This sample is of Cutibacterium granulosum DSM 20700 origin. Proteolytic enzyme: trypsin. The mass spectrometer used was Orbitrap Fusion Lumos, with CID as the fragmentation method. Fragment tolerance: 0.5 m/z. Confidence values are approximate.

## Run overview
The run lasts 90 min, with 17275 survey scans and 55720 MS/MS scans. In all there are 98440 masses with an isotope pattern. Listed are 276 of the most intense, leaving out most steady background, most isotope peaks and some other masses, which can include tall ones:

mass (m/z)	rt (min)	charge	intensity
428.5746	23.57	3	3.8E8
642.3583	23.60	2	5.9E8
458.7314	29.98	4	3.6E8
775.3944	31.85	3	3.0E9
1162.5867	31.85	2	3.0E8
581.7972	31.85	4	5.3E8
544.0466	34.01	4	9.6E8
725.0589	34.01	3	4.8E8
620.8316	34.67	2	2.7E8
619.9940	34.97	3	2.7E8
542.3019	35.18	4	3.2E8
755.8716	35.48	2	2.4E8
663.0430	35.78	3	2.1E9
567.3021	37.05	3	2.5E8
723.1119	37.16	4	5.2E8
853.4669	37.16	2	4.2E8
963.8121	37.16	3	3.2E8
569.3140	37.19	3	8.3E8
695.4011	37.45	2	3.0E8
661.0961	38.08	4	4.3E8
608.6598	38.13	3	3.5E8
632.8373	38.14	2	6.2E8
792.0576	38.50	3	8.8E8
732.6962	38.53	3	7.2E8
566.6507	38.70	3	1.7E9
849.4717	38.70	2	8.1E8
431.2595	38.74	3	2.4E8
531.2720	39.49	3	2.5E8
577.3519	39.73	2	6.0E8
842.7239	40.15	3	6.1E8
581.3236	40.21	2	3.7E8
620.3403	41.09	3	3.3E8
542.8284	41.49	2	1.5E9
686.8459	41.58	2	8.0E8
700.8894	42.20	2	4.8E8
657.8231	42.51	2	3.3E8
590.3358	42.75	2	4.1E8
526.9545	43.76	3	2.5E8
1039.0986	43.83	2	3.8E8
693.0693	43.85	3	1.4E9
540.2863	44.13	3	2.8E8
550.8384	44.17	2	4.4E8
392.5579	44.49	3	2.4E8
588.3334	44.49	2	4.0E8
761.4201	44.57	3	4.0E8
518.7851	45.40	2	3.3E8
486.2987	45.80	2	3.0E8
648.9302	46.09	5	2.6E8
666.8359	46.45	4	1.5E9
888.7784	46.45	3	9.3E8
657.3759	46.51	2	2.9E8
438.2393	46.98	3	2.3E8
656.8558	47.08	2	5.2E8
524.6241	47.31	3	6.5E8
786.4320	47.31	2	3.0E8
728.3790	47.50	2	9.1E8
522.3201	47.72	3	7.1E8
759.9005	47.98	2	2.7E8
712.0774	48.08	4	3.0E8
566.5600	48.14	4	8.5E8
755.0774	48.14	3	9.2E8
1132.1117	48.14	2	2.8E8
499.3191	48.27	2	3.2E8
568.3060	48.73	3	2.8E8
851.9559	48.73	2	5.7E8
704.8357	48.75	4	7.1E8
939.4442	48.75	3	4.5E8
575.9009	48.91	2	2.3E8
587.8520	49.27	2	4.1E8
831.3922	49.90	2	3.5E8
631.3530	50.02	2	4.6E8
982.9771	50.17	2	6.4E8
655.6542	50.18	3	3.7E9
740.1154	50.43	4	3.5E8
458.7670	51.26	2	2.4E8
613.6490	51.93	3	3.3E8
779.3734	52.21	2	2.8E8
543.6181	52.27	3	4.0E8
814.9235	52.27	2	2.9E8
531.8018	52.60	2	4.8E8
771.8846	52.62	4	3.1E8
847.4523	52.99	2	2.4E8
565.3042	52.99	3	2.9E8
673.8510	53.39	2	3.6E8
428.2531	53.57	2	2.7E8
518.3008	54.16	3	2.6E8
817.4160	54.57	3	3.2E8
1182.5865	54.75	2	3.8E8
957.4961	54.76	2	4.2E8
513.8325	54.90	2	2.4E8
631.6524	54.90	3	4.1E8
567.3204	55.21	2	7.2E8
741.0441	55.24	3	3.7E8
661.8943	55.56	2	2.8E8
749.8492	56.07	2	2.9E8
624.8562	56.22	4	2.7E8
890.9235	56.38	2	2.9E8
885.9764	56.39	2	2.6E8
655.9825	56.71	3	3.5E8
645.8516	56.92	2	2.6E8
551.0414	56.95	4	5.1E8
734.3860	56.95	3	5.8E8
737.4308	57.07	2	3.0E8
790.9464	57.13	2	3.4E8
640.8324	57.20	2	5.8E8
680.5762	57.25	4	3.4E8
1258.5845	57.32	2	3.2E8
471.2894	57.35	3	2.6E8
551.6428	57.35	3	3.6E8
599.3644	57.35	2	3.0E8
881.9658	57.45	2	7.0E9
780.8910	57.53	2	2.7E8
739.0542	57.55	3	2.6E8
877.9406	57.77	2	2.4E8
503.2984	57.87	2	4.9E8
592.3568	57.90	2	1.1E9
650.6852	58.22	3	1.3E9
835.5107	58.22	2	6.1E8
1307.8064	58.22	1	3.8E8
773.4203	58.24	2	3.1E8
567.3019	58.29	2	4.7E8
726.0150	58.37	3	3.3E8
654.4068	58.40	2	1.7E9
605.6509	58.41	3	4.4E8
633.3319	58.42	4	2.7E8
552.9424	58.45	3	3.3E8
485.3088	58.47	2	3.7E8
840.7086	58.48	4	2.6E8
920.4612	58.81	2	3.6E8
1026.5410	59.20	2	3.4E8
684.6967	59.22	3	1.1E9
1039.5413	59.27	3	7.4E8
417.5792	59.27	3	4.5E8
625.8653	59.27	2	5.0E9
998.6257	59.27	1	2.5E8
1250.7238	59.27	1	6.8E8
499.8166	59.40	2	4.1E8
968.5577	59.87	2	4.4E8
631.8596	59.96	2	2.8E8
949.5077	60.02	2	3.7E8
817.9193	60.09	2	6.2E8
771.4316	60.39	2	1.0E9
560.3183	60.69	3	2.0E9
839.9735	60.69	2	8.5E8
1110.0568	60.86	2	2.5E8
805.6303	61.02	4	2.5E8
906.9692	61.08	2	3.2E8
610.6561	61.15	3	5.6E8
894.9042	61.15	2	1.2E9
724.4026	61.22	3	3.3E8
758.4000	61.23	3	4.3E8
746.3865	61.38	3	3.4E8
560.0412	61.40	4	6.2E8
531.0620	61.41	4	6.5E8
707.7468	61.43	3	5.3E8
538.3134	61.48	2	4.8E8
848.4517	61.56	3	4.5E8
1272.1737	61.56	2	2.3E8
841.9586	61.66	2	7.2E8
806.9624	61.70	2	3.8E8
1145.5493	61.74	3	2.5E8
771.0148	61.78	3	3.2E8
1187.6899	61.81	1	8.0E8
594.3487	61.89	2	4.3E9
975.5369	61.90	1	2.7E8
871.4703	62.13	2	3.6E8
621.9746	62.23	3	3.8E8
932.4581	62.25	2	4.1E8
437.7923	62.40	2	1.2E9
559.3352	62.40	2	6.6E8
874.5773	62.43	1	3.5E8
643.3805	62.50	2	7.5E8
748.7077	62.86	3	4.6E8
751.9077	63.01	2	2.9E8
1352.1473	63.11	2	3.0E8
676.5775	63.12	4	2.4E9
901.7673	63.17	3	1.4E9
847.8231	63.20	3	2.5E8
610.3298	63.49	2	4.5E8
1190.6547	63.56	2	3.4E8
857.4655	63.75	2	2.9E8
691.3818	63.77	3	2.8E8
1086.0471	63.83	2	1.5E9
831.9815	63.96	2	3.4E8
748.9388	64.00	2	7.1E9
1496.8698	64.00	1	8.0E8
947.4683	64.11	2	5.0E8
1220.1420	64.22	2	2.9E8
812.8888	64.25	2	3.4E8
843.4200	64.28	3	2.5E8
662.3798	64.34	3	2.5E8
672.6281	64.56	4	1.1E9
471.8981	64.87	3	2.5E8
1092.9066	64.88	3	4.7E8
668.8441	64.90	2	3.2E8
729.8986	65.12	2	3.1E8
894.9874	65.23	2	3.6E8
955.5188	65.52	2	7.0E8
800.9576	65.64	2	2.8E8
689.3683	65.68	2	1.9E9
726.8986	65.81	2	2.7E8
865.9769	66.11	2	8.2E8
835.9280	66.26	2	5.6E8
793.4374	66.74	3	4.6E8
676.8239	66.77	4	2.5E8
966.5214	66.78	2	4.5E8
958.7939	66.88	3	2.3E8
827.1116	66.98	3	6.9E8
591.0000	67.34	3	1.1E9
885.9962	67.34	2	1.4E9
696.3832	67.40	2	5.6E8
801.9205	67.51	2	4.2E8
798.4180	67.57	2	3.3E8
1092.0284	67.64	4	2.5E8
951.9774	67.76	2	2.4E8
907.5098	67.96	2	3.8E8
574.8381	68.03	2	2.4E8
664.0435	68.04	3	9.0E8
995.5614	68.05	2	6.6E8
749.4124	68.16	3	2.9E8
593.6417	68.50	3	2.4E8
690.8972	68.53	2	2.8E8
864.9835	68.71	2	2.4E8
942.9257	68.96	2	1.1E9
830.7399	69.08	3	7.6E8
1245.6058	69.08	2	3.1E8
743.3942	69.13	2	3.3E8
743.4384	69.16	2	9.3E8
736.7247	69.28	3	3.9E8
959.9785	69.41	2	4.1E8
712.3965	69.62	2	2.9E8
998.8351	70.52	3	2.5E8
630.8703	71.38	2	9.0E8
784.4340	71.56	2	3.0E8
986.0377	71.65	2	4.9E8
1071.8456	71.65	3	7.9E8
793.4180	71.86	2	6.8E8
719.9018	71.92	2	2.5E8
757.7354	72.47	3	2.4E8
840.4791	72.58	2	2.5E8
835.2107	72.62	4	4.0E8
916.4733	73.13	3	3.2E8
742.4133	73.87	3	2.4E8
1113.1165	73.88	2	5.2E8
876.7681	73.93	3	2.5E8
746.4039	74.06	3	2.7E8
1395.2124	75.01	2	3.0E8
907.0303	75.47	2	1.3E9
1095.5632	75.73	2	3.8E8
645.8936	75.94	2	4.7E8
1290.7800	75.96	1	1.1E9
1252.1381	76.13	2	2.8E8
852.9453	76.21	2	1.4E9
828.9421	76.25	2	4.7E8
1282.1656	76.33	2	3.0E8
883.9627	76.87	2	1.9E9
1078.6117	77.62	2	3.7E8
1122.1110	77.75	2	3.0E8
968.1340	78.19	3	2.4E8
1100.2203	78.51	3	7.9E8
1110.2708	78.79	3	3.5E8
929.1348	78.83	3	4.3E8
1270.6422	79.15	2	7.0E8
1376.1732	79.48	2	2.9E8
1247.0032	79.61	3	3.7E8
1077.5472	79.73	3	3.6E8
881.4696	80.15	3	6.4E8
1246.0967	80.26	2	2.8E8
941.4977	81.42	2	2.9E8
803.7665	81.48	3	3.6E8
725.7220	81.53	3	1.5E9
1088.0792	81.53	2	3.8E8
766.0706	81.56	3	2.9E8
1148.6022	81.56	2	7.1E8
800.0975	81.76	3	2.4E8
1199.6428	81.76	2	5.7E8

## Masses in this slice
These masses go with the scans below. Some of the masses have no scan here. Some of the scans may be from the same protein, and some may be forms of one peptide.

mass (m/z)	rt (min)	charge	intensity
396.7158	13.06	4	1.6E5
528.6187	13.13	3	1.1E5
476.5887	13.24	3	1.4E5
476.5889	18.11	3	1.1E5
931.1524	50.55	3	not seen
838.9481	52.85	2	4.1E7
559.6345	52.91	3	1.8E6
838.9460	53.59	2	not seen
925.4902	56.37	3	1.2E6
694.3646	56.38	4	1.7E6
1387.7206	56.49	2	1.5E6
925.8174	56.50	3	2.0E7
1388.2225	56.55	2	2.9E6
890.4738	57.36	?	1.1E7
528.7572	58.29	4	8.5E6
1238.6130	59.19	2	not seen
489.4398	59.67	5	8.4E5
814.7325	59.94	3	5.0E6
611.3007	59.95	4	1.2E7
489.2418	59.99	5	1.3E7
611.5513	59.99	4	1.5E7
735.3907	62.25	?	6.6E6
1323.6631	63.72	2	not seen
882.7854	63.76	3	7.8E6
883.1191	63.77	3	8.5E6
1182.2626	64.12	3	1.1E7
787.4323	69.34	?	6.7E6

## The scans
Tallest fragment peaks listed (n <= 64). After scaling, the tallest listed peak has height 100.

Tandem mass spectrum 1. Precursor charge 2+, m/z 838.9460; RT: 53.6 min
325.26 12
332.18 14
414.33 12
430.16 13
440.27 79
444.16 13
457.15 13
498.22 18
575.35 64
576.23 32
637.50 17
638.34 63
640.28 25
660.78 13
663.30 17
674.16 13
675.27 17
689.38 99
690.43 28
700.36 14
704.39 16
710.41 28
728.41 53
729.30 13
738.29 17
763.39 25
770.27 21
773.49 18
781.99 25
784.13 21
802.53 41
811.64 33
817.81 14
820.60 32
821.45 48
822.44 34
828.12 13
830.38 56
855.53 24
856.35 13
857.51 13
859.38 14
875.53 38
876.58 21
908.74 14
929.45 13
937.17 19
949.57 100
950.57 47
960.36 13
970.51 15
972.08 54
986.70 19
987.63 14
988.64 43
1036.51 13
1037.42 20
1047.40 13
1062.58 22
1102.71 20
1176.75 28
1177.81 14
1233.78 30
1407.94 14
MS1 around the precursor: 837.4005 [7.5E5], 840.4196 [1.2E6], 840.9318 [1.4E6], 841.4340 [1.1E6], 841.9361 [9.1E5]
Candidates:
1. GIVSSGGGIFINPTTEK	99%
Protein: Lysophospholipase (L860_04985, A0A9X5R115)
Annotation: 575.35 y5, 689.38 y6 +N, 802.53 y7 +I, 949.57 y8 +F, 1062.58 y9 +I, 1176.75 y11 +GG, 1233.78 y12 +G, 704.39 y14^2 +SS, 444.16 b5, 728.41 b9, 875.53 b10 +F, 988.64 b11 +I, 1102.71 b12 +N, 710.41 b9-18, 857.51 b10-18, 970.51 b11-18, 830.38 precursor-18^2, 576.23 y5 iso1, 690.43 y6 iso1, 729.30 b9 iso1, 876.58 b10 iso1, 950.57 y8 iso1, 1177.81 y11 iso1

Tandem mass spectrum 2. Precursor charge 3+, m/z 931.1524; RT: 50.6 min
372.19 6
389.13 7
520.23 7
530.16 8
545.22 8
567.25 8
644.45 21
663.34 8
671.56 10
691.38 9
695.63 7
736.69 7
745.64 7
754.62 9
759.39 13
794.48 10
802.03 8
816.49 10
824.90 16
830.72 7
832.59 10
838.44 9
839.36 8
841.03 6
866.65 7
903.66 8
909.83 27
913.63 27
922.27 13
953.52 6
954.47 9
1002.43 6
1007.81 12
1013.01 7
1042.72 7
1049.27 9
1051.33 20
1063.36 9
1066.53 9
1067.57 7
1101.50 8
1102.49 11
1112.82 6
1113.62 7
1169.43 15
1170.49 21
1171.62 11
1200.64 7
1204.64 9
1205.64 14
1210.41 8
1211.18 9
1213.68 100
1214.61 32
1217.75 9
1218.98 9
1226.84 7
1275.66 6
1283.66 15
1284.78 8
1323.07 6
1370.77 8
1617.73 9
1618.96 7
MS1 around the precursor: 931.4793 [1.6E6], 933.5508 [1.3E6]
Candidates:
1. KENPGQNVFLVGHSLGAM(ox)TVQSYGIK with an M+1 precursor	95%
Protein: Lysophospholipase (L860_04985, A0A9X5R115)
Annotation: 567.25 y5, 794.48 y7 +VQ, 1042.72 y9 +M(ox)T, 1113.62 y10 +A, 1170.49 y11 +G, 1370.77 y13 +SL, 832.59 y16^2 +VGH, 1210.41 y23^2, 372.19 b3 +KEN, 1226.84 b11, 1112.82 b21^2, 953.52 y18-18^2, 802.03 b15-18^2, 754.62 y14^2 or b14^2, 1283.66 y12 or b12, 1171.62 y11 iso1

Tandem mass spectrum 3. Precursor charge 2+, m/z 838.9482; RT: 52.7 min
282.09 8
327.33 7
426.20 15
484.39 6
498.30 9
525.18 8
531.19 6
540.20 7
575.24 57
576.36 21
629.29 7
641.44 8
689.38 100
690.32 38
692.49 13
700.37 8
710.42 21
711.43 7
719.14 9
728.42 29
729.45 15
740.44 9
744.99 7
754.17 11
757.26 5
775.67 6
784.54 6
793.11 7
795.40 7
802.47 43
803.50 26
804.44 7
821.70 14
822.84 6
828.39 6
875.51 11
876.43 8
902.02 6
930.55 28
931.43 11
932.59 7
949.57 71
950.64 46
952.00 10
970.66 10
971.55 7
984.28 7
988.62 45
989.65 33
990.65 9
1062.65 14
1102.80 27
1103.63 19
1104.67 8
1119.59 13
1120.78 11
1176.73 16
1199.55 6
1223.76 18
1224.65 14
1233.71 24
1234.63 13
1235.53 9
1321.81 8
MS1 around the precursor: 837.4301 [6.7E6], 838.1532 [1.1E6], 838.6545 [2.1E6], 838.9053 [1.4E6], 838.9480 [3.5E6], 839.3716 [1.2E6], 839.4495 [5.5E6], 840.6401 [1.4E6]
Same precursor as scan 1. The peaks in common include that scan's b11, y5, y6, y7, y8, y9, y11 and y12.
Candidates:
1. GIVSSGGGIFINPTTEK	99%
Protein: Lysophospholipase (L860_04985, A0A9X5R115)
Annotation: 575.24 y5, 689.38 y6 +N, 802.47 y7 +I, 949.57 y8 +F, 1062.65 y9 +I, 1119.59 y10 +G, 1176.73 y11 +G, 1233.71 y12 +G, 754.17 y15^2 +VSS, 728.42 b9, 875.51 b10 +F, 988.62 b11 +I, 1199.55 b13 +NP, 784.54 y7-18, 744.99 y15-18^2, 426.20 b5-18, 540.20 b7-18, 710.42 b9-18, 970.66 b11-18, 700.37 a9, 576.36 y5 iso1, 690.32 y6 iso1, 729.45 b9 iso1, 803.50 y7 iso1, 876.43 b10 iso1, 950.64 y8 iso1, 971.55 b11-18 iso1, 989.65 b11 iso1, 1120.78 y10 iso1, 1234.63 y12 iso1

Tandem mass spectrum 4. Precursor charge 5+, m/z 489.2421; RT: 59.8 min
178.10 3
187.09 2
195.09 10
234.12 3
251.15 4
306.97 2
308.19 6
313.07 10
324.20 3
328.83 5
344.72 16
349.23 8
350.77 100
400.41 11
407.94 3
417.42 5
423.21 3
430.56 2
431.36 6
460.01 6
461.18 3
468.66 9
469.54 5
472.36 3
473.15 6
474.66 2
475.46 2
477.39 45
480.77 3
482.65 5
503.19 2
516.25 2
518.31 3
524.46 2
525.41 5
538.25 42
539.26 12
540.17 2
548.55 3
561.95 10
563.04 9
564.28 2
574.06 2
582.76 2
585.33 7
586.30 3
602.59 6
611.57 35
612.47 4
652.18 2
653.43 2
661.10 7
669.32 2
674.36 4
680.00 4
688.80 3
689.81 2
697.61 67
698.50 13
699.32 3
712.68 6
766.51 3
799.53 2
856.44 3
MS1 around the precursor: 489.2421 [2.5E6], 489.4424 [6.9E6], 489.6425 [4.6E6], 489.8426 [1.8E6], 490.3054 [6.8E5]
Candidates:
1. GHIDDWHNFVGDIHTLVHMAK	99%
Protein: Lysophospholipase (L860_04985, A0A9X5R115)
Annotation: 349.23 y3 +MAK, 585.33 y5 +VH, 799.53 y7 +TL, 400.41 y7^2, 468.66 y8^2 +H, 195.09 b2 +GH, 308.19 b3 +I, 423.21 b4 +D, 538.25 b5 +D, 561.95 b9^2, 697.61 b12^2 +VGD, 611.57 y11^2 or b10^2, 539.26 b5 iso1, 586.30 y5 iso1

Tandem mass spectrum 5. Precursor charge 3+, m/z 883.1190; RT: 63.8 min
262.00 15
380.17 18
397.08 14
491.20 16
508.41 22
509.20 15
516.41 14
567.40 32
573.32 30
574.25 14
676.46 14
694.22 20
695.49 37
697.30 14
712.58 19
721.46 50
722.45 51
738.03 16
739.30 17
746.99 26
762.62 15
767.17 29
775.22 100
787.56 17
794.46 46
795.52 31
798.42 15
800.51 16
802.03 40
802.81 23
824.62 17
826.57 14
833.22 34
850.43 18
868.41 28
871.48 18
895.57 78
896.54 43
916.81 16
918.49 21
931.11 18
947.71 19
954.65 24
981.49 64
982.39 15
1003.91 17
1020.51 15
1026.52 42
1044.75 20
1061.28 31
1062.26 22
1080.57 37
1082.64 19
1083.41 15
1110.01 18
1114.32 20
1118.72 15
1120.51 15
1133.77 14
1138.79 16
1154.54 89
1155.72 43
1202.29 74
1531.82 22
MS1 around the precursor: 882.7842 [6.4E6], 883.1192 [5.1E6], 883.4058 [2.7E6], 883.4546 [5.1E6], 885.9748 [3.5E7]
Candidates:
1. ENPGQNVFLVGHSLGAMTVQSYGIK with an M+1 precursor	99%
Protein: Lysophospholipase (L860_04985, A0A9X5R115)
Annotation: 567.40 y5, 695.49 y6 +Q, 794.46 y7 +V, 895.57 y8 +T, 1026.52 y9 +M, 1154.54 y11 +GA, 775.22 y15^2, 824.62 y16^2 +V, 954.65 y18^2 +FL, 1003.91 y19^2 +V, 1061.28 y20^2 +N, 1202.29 y23^2 +PGQ, 739.30 b7, 380.17 b4-18, 508.41 b5-18, 721.46 b7-18, 722.45 b7-17, 868.41 b8-18, 981.49 b9-18, 802.03 y23^3 or b16-18^2, 1080.57 b10-18 or y10-17, 1531.82 b15-18 or y15-17, 896.54 y8 iso1, 982.39 b9-18 iso1

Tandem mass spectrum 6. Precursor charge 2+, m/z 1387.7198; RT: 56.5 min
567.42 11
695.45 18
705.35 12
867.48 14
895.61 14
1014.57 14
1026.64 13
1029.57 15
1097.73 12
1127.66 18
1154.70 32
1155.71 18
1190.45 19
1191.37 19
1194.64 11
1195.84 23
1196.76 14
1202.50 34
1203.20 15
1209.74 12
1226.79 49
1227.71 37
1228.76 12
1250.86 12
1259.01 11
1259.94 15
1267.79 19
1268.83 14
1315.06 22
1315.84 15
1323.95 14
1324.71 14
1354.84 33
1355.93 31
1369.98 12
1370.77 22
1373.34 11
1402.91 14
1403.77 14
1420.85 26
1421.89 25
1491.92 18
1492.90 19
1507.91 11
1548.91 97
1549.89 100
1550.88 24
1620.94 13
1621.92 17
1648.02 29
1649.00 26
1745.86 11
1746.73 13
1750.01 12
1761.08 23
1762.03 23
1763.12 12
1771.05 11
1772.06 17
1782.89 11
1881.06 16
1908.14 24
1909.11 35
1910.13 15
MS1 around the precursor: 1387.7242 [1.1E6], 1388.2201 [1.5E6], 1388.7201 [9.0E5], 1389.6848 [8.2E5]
Candidates:
1. KENPGQNVFLVGHSLGAMTVQSYGIK	99%
Protein: Lysophospholipase (L860_04985, A0A9X5R115)
Annotation: 567.42 y5, 695.45 y6 +Q, 895.61 y8 +TV, 1026.64 y9 +M, 1097.73 y10 +A, 1154.70 y11 +G, 1267.79 y12 +L, 1354.84 y13 +S, 1491.92 y14 +H, 1548.91 y15 +G, 1648.02 y16 +V, 1761.08 y17 +L, 1908.14 y18 +F, 1202.50 y23^2, 1323.95 y25^2 +EN, 867.48 b8, 1014.57 b9 +F, 1127.66 b10 +L, 1226.79 b11 +V, 1420.85 b13 +GH, 1507.91 b14 +S, 1620.94 b15 +L, 1209.74 b11-17, 1402.91 b13-18, 1155.71 y11 iso1, 1227.71 b11 iso1, 1268.83 y12 iso1, 1355.93 y13 iso1, 1403.77 b13-18 iso1, 1421.89 b13 iso1, 1492.90 y14 iso1, 1549.89 y15 iso1, 1649.00 y16 iso1, 1762.03 y17 iso1, 1909.11 y18 iso1

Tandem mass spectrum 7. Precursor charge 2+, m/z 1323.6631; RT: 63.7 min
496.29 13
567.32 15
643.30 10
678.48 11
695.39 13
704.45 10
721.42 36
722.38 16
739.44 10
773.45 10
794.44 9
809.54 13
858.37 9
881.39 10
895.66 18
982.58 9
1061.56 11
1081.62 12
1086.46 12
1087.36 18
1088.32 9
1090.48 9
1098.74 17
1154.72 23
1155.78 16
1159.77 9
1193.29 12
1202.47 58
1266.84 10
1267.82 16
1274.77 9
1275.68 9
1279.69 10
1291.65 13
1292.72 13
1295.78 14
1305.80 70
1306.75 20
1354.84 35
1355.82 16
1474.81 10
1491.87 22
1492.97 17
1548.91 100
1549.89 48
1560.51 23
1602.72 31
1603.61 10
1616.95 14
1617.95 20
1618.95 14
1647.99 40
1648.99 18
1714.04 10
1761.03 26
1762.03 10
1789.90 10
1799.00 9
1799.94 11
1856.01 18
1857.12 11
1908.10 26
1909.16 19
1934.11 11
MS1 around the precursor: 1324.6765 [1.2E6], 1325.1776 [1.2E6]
Against scan 6, this peptide measures about 128.11 Da lighter. Shared peaks include that scan's y12, y13, y14, y15, y16, y17, y18 and y23^2. Shifted by that mass: that scan's b8 to 739.44 (b7 here), b11 to 1098.74 (b10 here).
Candidates:
1. ENPGQNVFLVGHSLGAMTVQSYGIK	90%
Protein: Lysophospholipase (L860_04985, A0A9X5R115)
Annotation: 567.32 y5, 695.39 y6 +Q, 794.44 y7 +V, 895.66 y8 +T, 1154.72 y11 +GAM, 1267.82 y12 +L, 1354.84 y13 +S, 1491.87 y14 +H, 1548.91 y15 +G, 1647.99 y16 +V, 1761.03 y17 +L, 881.39 y17^2, 1908.10 y18 +F, 1202.47 y23^2, 739.44 b7, 1098.74 b10 +FLV, 721.42 b7-18, 982.58 b9-17, 1081.62 b10-17, 1274.77 b12-18, 1275.68 b12-17, 1934.11 b19-18, 1474.81 y14-17 or b14-18, 1355.82 y13 iso1, 1648.99 y16 iso1, 1762.03 y17 iso1, 1909.16 y18 iso1

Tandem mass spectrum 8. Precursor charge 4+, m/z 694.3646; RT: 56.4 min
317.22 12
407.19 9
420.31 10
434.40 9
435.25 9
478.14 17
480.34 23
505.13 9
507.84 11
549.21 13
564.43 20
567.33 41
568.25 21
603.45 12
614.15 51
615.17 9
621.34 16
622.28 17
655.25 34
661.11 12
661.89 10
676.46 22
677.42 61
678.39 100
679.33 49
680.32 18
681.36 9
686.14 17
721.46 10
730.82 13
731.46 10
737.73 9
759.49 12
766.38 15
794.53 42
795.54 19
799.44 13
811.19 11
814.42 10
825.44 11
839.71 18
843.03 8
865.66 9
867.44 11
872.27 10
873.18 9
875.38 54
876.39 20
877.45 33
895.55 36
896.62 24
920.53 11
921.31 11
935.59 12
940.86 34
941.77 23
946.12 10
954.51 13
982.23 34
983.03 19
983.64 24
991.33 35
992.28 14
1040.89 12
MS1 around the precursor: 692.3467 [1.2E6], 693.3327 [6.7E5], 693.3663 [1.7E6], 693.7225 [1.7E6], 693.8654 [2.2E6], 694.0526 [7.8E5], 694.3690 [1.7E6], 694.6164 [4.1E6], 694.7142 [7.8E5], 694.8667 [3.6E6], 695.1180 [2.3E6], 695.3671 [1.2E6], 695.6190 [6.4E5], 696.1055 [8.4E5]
Same neutral mass as scan 6, at another charge and at about the same time. Shared peaks include scan 6's b8, y5 and y8.
Candidates:
1. KENPGQNVFLVGHSLGAMTVQSYGIK	99%
Protein: Lysophospholipase (L860_04985, A0A9X5R115)
Annotation: 317.22 y3 +GIK, 480.34 y4 +Y, 567.33 y5 +S, 794.53 y7 +VQ, 895.55 y8 +T, 954.51 y18^2, 867.44 b8, 434.40 b8^2, 507.84 b9^2 +F, 564.43 b10^2 +L, 614.15 b11^2 +V, 811.19 b15^2, 839.71 b16^2 +G, 875.38 b17^2 +A, 940.86 b18^2 +M, 991.33 b19^2 +T, 1040.89 b20^2 +V, 982.23 b19-18^2, 795.54 y7 iso1, 896.62 y8 iso1

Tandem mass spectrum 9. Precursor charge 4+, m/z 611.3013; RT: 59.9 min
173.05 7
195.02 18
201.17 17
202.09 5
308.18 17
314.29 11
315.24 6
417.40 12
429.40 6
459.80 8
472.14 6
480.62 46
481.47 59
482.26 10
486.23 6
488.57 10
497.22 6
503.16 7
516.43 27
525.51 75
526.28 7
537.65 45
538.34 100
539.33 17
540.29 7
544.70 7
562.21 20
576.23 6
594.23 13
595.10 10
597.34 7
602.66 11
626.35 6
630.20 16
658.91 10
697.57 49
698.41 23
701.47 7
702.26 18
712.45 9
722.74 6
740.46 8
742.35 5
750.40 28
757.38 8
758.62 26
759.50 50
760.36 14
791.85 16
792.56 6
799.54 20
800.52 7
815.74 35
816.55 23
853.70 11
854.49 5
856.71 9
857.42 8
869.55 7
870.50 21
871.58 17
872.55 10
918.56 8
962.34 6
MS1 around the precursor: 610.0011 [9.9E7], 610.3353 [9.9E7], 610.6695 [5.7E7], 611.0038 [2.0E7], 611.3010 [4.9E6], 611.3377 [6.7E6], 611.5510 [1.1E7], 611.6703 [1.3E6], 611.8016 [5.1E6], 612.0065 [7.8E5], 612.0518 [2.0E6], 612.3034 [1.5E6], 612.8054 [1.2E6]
Same neutral mass as scan 4, in a different charge state and at about the same time. The peaks in common include scan 4's b2, b3, b5, b12^2 and y7.
Candidates:
1. GHIDDWHNFVGDIHTLVHMAK	99%
Protein: Lysophospholipase (L860_04985, A0A9X5R115)
Annotation: 486.23 y4, 799.54 y7 +TLV, 525.51 y9^2 +IH, 791.85 y14^2, 712.45 y18^3, 750.40 y19^3 +I, 195.02 b2 +GH, 308.18 b3 +I, 538.34 b5 +DD, 697.57 b12^2, 201.17 y2-17, 918.56 y8-18, 539.33 b5 iso1, 800.52 y7 iso1

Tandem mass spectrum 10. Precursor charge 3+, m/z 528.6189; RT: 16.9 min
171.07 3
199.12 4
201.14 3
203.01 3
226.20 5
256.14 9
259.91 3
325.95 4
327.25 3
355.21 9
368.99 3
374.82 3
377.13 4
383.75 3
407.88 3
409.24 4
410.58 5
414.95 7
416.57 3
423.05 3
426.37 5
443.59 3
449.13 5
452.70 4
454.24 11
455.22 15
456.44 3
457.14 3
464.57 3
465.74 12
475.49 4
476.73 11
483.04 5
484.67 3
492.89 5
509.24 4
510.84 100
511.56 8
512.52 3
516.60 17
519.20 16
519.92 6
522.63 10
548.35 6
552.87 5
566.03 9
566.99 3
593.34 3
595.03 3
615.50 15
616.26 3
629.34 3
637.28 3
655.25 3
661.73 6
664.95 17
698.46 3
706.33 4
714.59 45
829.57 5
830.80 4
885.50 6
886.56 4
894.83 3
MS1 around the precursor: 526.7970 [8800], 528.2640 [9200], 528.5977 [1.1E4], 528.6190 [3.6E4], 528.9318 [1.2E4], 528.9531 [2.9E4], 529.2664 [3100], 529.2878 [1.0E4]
Candidates:
1. GVVVVVHGATEHHSR	99%
Protein: Lysophospholipase (L860_04985, A0A9X5R115)
Annotation: 516.60 y9^2, 566.03 y10^2 +V, 615.50 y11^2 +V, 664.95 y12^2 +V, 714.59 y13^2 +V, 476.73 y13^3, 256.14 b3 +GVV, 355.21 b4 +V, 454.24 b5 +V, 519.20 y4-17, 522.63 precursor-18^3

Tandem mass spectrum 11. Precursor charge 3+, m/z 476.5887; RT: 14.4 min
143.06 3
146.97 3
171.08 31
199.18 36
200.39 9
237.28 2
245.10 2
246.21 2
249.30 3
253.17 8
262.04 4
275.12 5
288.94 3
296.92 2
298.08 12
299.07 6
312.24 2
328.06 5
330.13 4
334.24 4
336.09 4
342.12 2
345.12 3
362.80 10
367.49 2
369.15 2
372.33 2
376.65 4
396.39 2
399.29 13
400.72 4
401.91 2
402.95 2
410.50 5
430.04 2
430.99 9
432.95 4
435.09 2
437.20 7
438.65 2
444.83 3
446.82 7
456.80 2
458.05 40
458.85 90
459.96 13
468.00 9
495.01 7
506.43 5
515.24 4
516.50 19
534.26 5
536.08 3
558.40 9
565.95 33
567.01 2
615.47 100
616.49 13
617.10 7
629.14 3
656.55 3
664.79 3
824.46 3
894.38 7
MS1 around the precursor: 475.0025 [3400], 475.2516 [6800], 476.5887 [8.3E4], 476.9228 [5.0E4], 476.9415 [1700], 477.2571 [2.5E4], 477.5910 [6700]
Against scan 10, this peptide measures about 156.09 Da lighter. Recurring here: that scan's y9^2, y10^2 and y11^2. Shifted by that mass: that scan's b4 to 199.18 (b2 here), b5 to 298.08 (b3 here).
Candidates:
1. VVVVHGATEHHSR	99%
Protein: Lysophospholipase (L860_04985, A0A9X5R115)
Annotation: 262.04 y2 +SR, 399.29 y3 +H, 894.38 y8, 516.50 y9^2 +H, 565.95 y10^2 +V, 615.47 y11^2 +V, 199.18 b2 +VV, 298.08 b3 +V, 534.26 b5 +VH, 446.82 b9^2, 515.24 b10^2 +H, 171.08 a2

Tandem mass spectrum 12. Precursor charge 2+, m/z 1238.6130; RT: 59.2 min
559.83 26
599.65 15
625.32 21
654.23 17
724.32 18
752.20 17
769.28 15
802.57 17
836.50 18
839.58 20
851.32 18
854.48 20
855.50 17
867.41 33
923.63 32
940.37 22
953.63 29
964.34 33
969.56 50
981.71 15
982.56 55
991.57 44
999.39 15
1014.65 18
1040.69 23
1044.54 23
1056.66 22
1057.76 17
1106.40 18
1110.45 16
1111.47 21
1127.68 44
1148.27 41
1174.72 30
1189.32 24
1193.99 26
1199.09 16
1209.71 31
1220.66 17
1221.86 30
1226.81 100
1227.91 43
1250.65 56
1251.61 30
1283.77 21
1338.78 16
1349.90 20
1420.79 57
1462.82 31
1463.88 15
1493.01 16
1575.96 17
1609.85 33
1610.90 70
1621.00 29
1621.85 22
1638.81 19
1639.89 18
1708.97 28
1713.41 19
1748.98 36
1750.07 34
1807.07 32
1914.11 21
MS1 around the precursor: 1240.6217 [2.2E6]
Against scan 6, the neutral mass is about 298.21 Da lighter. Recurring here: scan 6's b8, b9, b10, b11, b13 and b15. Shifted by that mass: that scan's y12 to 969.56 (y9 here), y13 to 1056.66 (y10 here), y15 to 1250.65 (y12 here), y17 to 1462.82 (y14 here), y18 to 1609.85 (y15 here).
Candidates:
1. KENPGQNVFLVGHSLGAMTVQSY	90%
Protein: Lysophospholipase (L860_04985, A0A9X5R115)
Annotation: 969.56 y9, 1056.66 y10 +S, 1250.65 y12 +GH, 1462.82 y14 +LV, 1609.85 y15 +F, 1708.97 y16 +V, 1174.72 y22^2, 867.41 b8, 1014.65 b9 +F, 1127.68 b10 +L, 1226.81 b11 +V, 1283.77 b12 +G, 1420.79 b13 +H, 1621.00 b15 +SL, 1748.98 b17 +GA, 1040.69 b20^2 +MTV, 1148.27 b22^2 +QS, 1209.71 b11-17, 839.58 a8 or b16^2, 1057.76 y10 iso1, 1227.91 b11 iso1, 1251.61 y12 iso1, 1463.88 y14 iso1, 1621.85 b15 iso1, 1750.07 b17 iso1

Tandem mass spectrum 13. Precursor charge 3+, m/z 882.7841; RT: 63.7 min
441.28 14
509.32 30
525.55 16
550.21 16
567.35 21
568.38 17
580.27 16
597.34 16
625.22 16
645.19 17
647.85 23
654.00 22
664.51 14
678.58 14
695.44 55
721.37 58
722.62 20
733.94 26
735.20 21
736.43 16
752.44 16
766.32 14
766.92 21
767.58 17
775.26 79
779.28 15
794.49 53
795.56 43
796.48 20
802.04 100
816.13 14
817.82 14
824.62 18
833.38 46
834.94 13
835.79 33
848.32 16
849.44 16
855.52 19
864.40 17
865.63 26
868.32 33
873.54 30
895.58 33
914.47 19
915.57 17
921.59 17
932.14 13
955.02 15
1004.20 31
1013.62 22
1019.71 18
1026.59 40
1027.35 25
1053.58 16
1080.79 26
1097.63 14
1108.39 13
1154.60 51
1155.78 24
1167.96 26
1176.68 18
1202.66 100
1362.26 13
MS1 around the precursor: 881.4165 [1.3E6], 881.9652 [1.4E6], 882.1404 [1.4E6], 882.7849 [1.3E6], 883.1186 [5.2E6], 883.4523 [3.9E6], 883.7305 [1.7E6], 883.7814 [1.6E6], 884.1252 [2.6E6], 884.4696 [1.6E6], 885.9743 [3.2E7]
Same neutral mass as scan 7, in a different charge state and at about the same time. Shared peaks include that scan's y5, y6, y7, y8 and y11.
Candidates:
1. ENPGQNVFLVGHSLGAMTVQSYGIK	90%
Protein: Lysophospholipase (L860_04985, A0A9X5R115)
Annotation: 567.35 y5, 695.44 y6 +Q, 794.49 y7 +V, 895.58 y8 +T, 1026.59 y9 +M, 1097.63 y10 +A, 1154.60 y11 +G, 824.62 y16^2, 1004.20 y19^2 +VFL, 721.37 b7-18, 775.26 y15^2 or b15^2, 802.04 y23^3 or b16-18^2, 1155.78 y11 iso1

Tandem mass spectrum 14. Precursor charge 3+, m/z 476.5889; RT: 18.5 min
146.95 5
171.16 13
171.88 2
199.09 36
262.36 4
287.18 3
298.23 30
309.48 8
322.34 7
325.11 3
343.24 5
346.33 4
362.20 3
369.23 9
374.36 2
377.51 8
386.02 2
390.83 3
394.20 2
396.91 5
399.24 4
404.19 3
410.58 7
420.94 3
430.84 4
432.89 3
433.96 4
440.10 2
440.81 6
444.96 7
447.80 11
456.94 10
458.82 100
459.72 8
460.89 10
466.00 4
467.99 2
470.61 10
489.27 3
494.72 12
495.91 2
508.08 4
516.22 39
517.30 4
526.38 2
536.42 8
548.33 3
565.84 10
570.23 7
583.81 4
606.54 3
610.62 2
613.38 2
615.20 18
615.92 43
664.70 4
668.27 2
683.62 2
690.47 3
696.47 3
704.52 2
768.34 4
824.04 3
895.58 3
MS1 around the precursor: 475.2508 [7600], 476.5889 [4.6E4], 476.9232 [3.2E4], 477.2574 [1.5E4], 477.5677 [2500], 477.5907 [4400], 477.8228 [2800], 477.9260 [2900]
Same precursor as scan 11, but 4 min later. The peaks in common include scan 11's b2, b3, y3, y9^2, y10^2 and y11^2.
Candidates:
1. VVVVHGATEHHSR	99%
Protein: Lysophospholipase (L860_04985, A0A9X5R115)
Annotation: 399.24 y3 +HSR, 447.80 y8^2, 516.22 y9^2 +H, 565.84 y10^2 +V, 615.20 y11^2 +V, 199.09 b2 +VV, 298.23 b3 +V, 583.81 b11^2, 171.16 a2, 369.23 a4, 470.61 precursor-18^3

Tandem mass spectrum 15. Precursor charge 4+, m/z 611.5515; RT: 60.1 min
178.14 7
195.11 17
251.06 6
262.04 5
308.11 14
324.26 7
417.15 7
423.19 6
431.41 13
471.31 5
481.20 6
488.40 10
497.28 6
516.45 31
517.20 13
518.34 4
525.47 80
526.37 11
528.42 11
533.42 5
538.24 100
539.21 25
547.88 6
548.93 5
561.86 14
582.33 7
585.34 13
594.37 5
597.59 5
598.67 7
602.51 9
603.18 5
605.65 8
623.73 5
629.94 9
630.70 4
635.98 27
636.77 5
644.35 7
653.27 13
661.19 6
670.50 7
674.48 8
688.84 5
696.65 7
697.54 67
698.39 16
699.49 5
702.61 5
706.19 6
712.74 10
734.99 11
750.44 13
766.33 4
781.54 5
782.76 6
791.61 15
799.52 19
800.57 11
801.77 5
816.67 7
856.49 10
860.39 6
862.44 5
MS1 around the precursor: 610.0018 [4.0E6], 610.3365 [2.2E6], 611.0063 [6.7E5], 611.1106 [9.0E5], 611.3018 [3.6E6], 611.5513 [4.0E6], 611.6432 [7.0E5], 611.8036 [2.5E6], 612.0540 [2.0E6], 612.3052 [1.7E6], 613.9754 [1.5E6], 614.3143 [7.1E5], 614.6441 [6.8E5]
Candidates:
1. GHIDDWHNFVGDIHTLVHMAK with an M+1 precursor	98%
Protein: Lysophospholipase (L860_04985, A0A9X5R115)
Annotation: 585.34 y5, 698.39 y6 +L, 799.52 y7 +T, 525.47 y9^2 +IH, 791.61 y14^2, 635.98 y16^3 +WH, 712.74 y18^3 +DD, 750.44 y19^3 +I, 195.11 b2 +GH, 308.11 b3 +I, 423.19 b4 +D, 538.24 b5 +D, 431.41 b7^2 +WH, 488.40 b8^2 +N, 561.86 b9^2 +F, 697.54 b12^2 +VGD, 653.27 b17^3, 781.54 y7-18, 602.51 b10-18^2 or y11-18^2, 539.21 b5 iso1, 699.49 y6 iso1, 800.57 y7 iso1

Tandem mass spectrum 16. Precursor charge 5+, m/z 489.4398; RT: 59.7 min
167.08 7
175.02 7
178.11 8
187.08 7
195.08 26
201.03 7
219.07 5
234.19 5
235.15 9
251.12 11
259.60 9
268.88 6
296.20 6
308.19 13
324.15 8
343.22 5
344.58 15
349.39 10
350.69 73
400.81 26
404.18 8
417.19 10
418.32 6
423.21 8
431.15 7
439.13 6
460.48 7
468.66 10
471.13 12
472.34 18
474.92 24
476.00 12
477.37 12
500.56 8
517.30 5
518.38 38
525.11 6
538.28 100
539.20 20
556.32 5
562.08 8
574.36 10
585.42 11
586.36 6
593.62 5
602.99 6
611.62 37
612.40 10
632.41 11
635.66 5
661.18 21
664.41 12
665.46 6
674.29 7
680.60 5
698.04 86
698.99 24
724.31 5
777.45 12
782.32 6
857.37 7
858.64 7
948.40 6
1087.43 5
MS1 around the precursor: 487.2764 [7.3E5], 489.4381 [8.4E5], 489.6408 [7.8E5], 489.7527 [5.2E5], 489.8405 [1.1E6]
Relative to scan 9, this peptide measures about 0.99 Da heavier. Shared peaks include scan 9's b2, b3, b5 and b12^2.
Candidates:
1. GHIDDWHN(deam)FVGDIHTLVHMAK	70%
2. GHIDDWHNFVGDIHTLVHMAK with an M+1 precursor	5%
Protein: Lysophospholipase (L860_04985, A0A9X5R115), if the peptide is right
Annotation (first sequence): 349.39 y3 +MAK, 585.42 y5 +VH, 611.62 y11^2, 661.18 y12^2 +V, 195.08 b2 +GH, 308.19 b3 +I, 423.21 b4 +D, 538.28 b5 +D, 724.31 b6 +W, 698.04 b12^2, 167.08 a2, 539.20 b5 iso1

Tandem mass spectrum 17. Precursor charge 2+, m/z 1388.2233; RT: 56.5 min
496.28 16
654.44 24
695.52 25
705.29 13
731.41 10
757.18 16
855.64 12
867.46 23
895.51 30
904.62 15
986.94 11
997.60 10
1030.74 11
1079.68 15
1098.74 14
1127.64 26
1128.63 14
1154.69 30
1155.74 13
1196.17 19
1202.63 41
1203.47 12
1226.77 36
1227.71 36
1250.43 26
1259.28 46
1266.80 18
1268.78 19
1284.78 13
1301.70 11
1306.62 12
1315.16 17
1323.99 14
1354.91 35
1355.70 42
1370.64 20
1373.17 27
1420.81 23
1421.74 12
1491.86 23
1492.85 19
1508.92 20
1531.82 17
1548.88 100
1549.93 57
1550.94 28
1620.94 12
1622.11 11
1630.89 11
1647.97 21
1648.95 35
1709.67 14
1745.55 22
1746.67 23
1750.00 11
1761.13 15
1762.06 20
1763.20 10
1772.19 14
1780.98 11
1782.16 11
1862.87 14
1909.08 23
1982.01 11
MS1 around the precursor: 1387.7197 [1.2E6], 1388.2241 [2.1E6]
Against scan 6, this peptide measures about 1.01 Da heavier. The peaks in common include that scan's y8, y11, y13, y14, y15, y16, y17 and y23^2.
Candidates:
1. KENPGQN(deam)VFLVGHSLGAMTVQSYGIK	60%
2. KENPGQ(deam)NVFLVGHSLGAMTVQSYGIK	10%
3. KEN(deam)PGQNVFLVGHSLGAMTVQSYGIK	10%
Protein: Lysophospholipase (L860_04985, A0A9X5R115), if the peptide is right
Annotation (first sequence): 695.52 y6, 895.51 y8 +TV, 1154.69 y11 +GAM, 1354.91 y13 +SL, 1491.86 y14 +H, 1548.88 y15 +G, 1647.97 y16 +V, 1761.13 y17 +L, 1202.63 y23^2, 654.44 b6, 1128.63 b10, 1227.71 b11 +V, 1284.78 b12 +G, 1508.92 b14 +HS, 1750.00 b17 +LGA, 1982.01 b19 +MT, 1079.68 y10-18, 1531.82 y15-17, 1630.89 y16-17, 997.60 b9-18, 1266.80 b12-18, 1155.74 y11 iso1, 1492.85 y14 iso1, 1549.93 y15 iso1, 1762.06 y17 iso1

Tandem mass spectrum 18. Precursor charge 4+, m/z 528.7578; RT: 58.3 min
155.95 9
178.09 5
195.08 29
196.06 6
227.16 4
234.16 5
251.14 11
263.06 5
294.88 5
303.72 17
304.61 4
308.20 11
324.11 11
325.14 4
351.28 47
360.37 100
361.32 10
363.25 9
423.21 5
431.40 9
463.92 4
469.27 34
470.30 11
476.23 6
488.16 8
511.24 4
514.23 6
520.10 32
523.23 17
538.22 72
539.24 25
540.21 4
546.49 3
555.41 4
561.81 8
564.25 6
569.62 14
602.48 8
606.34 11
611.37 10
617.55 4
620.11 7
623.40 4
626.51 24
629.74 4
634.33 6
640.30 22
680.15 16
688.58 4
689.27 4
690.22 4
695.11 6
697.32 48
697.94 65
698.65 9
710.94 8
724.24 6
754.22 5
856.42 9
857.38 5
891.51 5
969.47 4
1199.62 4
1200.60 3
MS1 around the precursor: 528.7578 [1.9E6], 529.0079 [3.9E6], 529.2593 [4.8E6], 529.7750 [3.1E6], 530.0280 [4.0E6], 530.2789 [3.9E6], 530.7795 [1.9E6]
Relative to scan 4, the neutral mass is about 330.17 Da lighter. The peaks in common include scan 4's b2, b3, b4, b5, b9^2 and b12^2. Moved by the same mass, divided by the ion's charge: that scan's y7 to 469.27 (y4 here), y8^2 to 303.72 (y5^2 here).
Candidates:
1. GHIDDWHNFVGDIHTLVH	99%
Protein: Lysophospholipase (L860_04985, A0A9X5R115)
Annotation: 155.95 y1 +H, 469.27 y4 +TLV, 606.34 y5 +H, 303.72 y5^2, 360.37 y6^2 +I, 891.51 y8 +GD, 569.62 y10^2 +FV, 626.51 y11^2 +N, 695.11 y12^2 +H, 195.08 b2 +GH, 308.20 b3 +I, 423.21 b4 +D, 538.22 b5 +D, 724.24 b6 +W, 431.40 b7^2 +H, 488.16 b8^2 +N, 561.81 b9^2 +F, 611.37 b10^2 +V, 697.32 b12^2 +GD, 602.48 b10-18^2 or y15^3, 470.30 y4 iso1, 539.24 b5 iso1

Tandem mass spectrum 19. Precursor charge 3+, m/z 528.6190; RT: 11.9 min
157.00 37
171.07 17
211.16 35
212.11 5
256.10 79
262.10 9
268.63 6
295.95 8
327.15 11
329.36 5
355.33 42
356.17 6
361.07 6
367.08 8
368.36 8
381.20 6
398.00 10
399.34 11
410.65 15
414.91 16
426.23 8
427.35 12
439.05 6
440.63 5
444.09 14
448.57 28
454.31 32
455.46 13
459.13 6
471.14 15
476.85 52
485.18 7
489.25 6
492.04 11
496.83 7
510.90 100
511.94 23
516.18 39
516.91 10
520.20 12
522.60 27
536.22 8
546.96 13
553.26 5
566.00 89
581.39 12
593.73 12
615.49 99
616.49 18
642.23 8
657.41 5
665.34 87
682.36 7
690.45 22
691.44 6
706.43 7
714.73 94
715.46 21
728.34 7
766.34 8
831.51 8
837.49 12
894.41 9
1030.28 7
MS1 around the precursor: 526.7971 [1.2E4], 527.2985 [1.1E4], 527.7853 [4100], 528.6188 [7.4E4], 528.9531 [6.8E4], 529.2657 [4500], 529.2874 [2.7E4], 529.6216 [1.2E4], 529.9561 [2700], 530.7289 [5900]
The same precursor as scan 10, but 5 min earlier. Recurring here: that scan's b3, b4, b5, y9^2, y10^2, y11^2, y13^2 and y13^3.
Candidates:
1. GVVVVVHGATEHHSR	99%
Protein: Lysophospholipase (L860_04985, A0A9X5R115)
Annotation: 262.10 y2 +SR, 399.34 y3 +H, 536.22 y4 +H, 268.63 y4^2, 665.34 y5 +E, 766.34 y6 +T, 837.49 y7 +A, 894.41 y8 +G, 516.18 y9^2 +H, 566.00 y10^2 +V, 615.49 y11^2 +V, 714.73 y13^2 +VV, 476.85 y13^3, 256.10 b3 +GVV, 355.33 b4 +V, 454.31 b5 +V, 553.26 b6 +V, 690.45 b7 +H, 593.73 b12^2, 381.20 y3-18, 157.00 b2 or y1-18, 522.60 precursor-18^3, 356.17 b4 iso1, 455.46 b5 iso1, 691.44 b7 iso1

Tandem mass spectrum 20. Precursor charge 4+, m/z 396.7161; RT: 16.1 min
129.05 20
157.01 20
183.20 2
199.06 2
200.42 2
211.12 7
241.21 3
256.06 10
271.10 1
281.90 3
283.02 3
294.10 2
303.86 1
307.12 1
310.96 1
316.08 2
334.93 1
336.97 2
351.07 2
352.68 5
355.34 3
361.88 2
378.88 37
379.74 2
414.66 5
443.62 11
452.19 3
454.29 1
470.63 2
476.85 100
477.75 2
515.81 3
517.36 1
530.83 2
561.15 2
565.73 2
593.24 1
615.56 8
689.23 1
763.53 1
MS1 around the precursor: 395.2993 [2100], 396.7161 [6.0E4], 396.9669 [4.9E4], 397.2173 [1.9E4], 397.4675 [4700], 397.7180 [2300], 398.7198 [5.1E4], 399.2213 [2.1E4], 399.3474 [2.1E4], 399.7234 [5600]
The same neutral mass as scan 19, in a different charge state, but 4 min later. Shared peaks include that scan's b3, b4, y10^2, y11^2 and y13^3.
Candidates:
1. GVVVVVHGATEHHSR	99%
Protein: Lysophospholipase (L860_04985, A0A9X5R115)
Annotation: 565.73 y10^2, 615.56 y11^2 +V, 443.62 y12^3 +V, 476.85 y13^3 +V, 157.01 b2 +GV, 256.06 b3 +V, 355.34 b4 +V, 515.81 b11-18^2, 129.05 a2

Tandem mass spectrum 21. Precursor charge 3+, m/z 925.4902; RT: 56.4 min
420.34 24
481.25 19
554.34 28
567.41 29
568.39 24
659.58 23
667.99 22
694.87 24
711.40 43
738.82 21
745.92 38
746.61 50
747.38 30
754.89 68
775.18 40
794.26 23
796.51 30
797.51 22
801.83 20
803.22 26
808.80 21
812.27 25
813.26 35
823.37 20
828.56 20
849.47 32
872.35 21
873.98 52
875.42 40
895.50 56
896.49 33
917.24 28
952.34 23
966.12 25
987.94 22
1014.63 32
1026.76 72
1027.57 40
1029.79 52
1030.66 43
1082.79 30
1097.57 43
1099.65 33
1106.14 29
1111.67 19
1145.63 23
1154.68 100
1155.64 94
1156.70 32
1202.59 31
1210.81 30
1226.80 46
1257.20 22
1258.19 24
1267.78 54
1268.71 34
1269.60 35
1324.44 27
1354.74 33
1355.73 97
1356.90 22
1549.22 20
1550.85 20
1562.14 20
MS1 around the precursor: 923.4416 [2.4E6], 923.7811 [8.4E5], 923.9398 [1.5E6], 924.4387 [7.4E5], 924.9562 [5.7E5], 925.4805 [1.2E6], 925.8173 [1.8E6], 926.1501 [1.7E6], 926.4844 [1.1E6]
Same neutral mass as scan 8, in a different charge state and at about the same time. Shared peaks include that scan's b17^2, y5 and y8.
Candidates:
1. KENPGQNVFLVGHSLGAMTVQSYGIK	90%
Protein: Lysophospholipase (L860_04985, A0A9X5R115)
Annotation: 567.41 y5, 895.50 y8 +TVQ, 1026.76 y9 +M, 1097.57 y10 +A, 1154.68 y11 +G, 1267.78 y12 +L, 1354.74 y13 +S, 746.61 y14^2 +H, 775.18 y15^2 +G, 1202.59 y23^2, 1014.63 b9, 1226.80 b11 +LV, 875.42 b17^2, 1258.19 b24^2, 849.47 b8-18, 896.49 y8 iso1, 1027.57 y9 iso1, 1268.71 y12 iso1

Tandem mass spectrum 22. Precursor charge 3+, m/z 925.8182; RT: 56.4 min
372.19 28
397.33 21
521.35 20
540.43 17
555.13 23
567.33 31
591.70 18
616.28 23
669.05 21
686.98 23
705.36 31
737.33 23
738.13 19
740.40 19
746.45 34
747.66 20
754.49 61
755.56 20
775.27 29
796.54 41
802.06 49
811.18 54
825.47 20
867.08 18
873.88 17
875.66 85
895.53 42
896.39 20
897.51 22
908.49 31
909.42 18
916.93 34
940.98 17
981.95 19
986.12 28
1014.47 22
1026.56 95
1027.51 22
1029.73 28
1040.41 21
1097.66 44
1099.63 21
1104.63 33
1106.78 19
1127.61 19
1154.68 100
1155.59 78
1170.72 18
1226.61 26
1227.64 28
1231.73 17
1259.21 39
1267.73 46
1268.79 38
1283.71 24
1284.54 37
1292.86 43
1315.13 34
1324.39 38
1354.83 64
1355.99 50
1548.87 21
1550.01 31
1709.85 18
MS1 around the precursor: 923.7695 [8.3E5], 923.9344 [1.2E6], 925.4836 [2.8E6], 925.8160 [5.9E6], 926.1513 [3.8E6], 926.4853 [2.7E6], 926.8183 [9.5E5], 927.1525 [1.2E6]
Candidates:
1. KENPGQNVFLVGHSLGAMTVQSYGIK with an M+1 precursor	99%
Protein: Lysophospholipase (L860_04985, A0A9X5R115)
Annotation: 567.33 y5, 895.53 y8 +TVQ, 1026.56 y9 +M, 1097.66 y10 +A, 1154.68 y11 +G, 1267.73 y12 +L, 1354.83 y13 +S, 746.45 y14^2 +H, 1548.87 y15 +G, 775.27 y15^2, 1259.21 y24^2, 372.19 b3 +KEN, 1014.47 b9, 1127.61 b10 +L, 1226.61 b11 +V, 1283.71 b12 +G, 754.49 b14^2 +HS, 811.18 b15^2 +L, 1040.41 b20^2, 1104.63 b21^2 +Q, 1315.13 b25^2, 981.95 b19-18^2, 740.40 a7, 1099.63 a10, 802.06 y23^3 or b15-18^2, 896.39 y8 iso1, 1027.51 y9 iso1, 1155.59 y11 iso1, 1268.79 y12 iso1, 1355.99 y13 iso1

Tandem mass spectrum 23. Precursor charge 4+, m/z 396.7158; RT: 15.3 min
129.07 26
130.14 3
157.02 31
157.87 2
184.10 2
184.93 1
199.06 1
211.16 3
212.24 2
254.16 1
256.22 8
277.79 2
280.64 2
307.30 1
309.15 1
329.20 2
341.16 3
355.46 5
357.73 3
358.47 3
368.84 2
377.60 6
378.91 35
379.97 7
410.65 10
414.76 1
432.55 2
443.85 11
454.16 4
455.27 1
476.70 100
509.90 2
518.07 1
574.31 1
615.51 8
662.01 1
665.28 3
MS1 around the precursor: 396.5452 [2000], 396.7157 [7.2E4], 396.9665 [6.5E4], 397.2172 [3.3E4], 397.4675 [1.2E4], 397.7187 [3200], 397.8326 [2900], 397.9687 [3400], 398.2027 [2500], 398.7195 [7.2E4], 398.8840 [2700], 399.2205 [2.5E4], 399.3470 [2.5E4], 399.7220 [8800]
Same neutral mass as scan 10, at another charge, but 2 min earlier. Recurring here: that scan's b3, b5, y11^2 and y13^3.
Candidates:
1. GVVVVVHGATEHHSR	98%
Protein: Lysophospholipase (L860_04985, A0A9X5R115)
Annotation: 665.28 y5, 377.60 y10^3, 615.51 y11^2 +V, 443.85 y12^3 +V, 476.70 y13^3 +V, 157.02 b2 +GV, 256.22 b3 +V, 454.16 b5 +VV, 129.07 a2, 455.27 b5 iso1

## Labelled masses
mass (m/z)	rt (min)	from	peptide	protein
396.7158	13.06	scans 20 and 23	GVVVVVHGATEHHSR	Lysophospholipase (A0A9X5R115)
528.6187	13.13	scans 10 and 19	GVVVVVHGATEHHSR	Lysophospholipase (A0A9X5R115)
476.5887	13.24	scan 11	VVVVHGATEHHSR	Lysophospholipase (A0A9X5R115)
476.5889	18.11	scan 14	VVVVHGATEHHSR	Lysophospholipase (A0A9X5R115)
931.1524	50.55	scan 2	KENPGQNVFLVGHSLGAM(ox)TVQSYGIK with an M+1 precursor	Lysophospholipase (A0A9X5R115)
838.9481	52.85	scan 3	GIVSSGGGIFINPTTEK	Lysophospholipase (A0A9X5R115)
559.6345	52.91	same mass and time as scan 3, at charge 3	GIVSSGGGIFINPTTEK	Lysophospholipase (A0A9X5R115)
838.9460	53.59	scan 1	GIVSSGGGIFINPTTEK	Lysophospholipase (A0A9X5R115)
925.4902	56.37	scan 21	KENPGQNVFLVGHSLGAMTVQSYGIK	Lysophospholipase (A0A9X5R115)
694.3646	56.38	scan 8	KENPGQNVFLVGHSLGAMTVQSYGIK	Lysophospholipase (A0A9X5R115)
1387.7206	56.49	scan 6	KENPGQNVFLVGHSLGAMTVQSYGIK	Lysophospholipase (A0A9X5R115)
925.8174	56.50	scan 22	KENPGQNVFLVGHSLGAMTVQSYGIK with an M+1 precursor	Lysophospholipase (A0A9X5R115)
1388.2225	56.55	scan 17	KENPGQN(deam)VFLVGHSLGAMTVQSYGIK (uncertain)	Lysophospholipase (A0A9X5R115), if the peptide is right
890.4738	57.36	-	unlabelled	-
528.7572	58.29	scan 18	GHIDDWHNFVGDIHTLVH	Lysophospholipase (A0A9X5R115)
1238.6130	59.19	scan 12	KENPGQNVFLVGHSLGAMTVQSY	Lysophospholipase (A0A9X5R115)
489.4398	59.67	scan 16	GHIDDWHN(deam)FVGDIHTLVHMAK (uncertain)	Lysophospholipase (A0A9X5R115), if the peptide is right
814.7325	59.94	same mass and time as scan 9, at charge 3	GHIDDWHNFVGDIHTLVHMAK	Lysophospholipase (A0A9X5R115)
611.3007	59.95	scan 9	GHIDDWHNFVGDIHTLVHMAK	Lysophospholipase (A0A9X5R115)
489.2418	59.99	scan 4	GHIDDWHNFVGDIHTLVHMAK	Lysophospholipase (A0A9X5R115)
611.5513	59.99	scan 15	GHIDDWHNFVGDIHTLVHMAK with an M+1 precursor	Lysophospholipase (A0A9X5R115)
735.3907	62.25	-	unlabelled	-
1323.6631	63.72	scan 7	ENPGQNVFLVGHSLGAMTVQSYGIK	Lysophospholipase (A0A9X5R115)
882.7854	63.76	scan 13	ENPGQNVFLVGHSLGAMTVQSYGIK	Lysophospholipase (A0A9X5R115)
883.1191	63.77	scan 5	ENPGQNVFLVGHSLGAMTVQSYGIK with an M+1 precursor	Lysophospholipase (A0A9X5R115)
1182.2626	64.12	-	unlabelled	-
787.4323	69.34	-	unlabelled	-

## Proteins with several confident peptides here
- Scans 1, 2, 3, 4, 5, 6, 7, 8, 9, 10, 11, 12, 13, 14, 15, 18, 19, 20, 21, 22 and 23: 8 peptides of Lysophospholipase (L860_04985, A0A9X5R115). These scans cover residues 72-86, 124-170 and 177-193 of its 374 residues. Scans 16 and 17 may belong here too.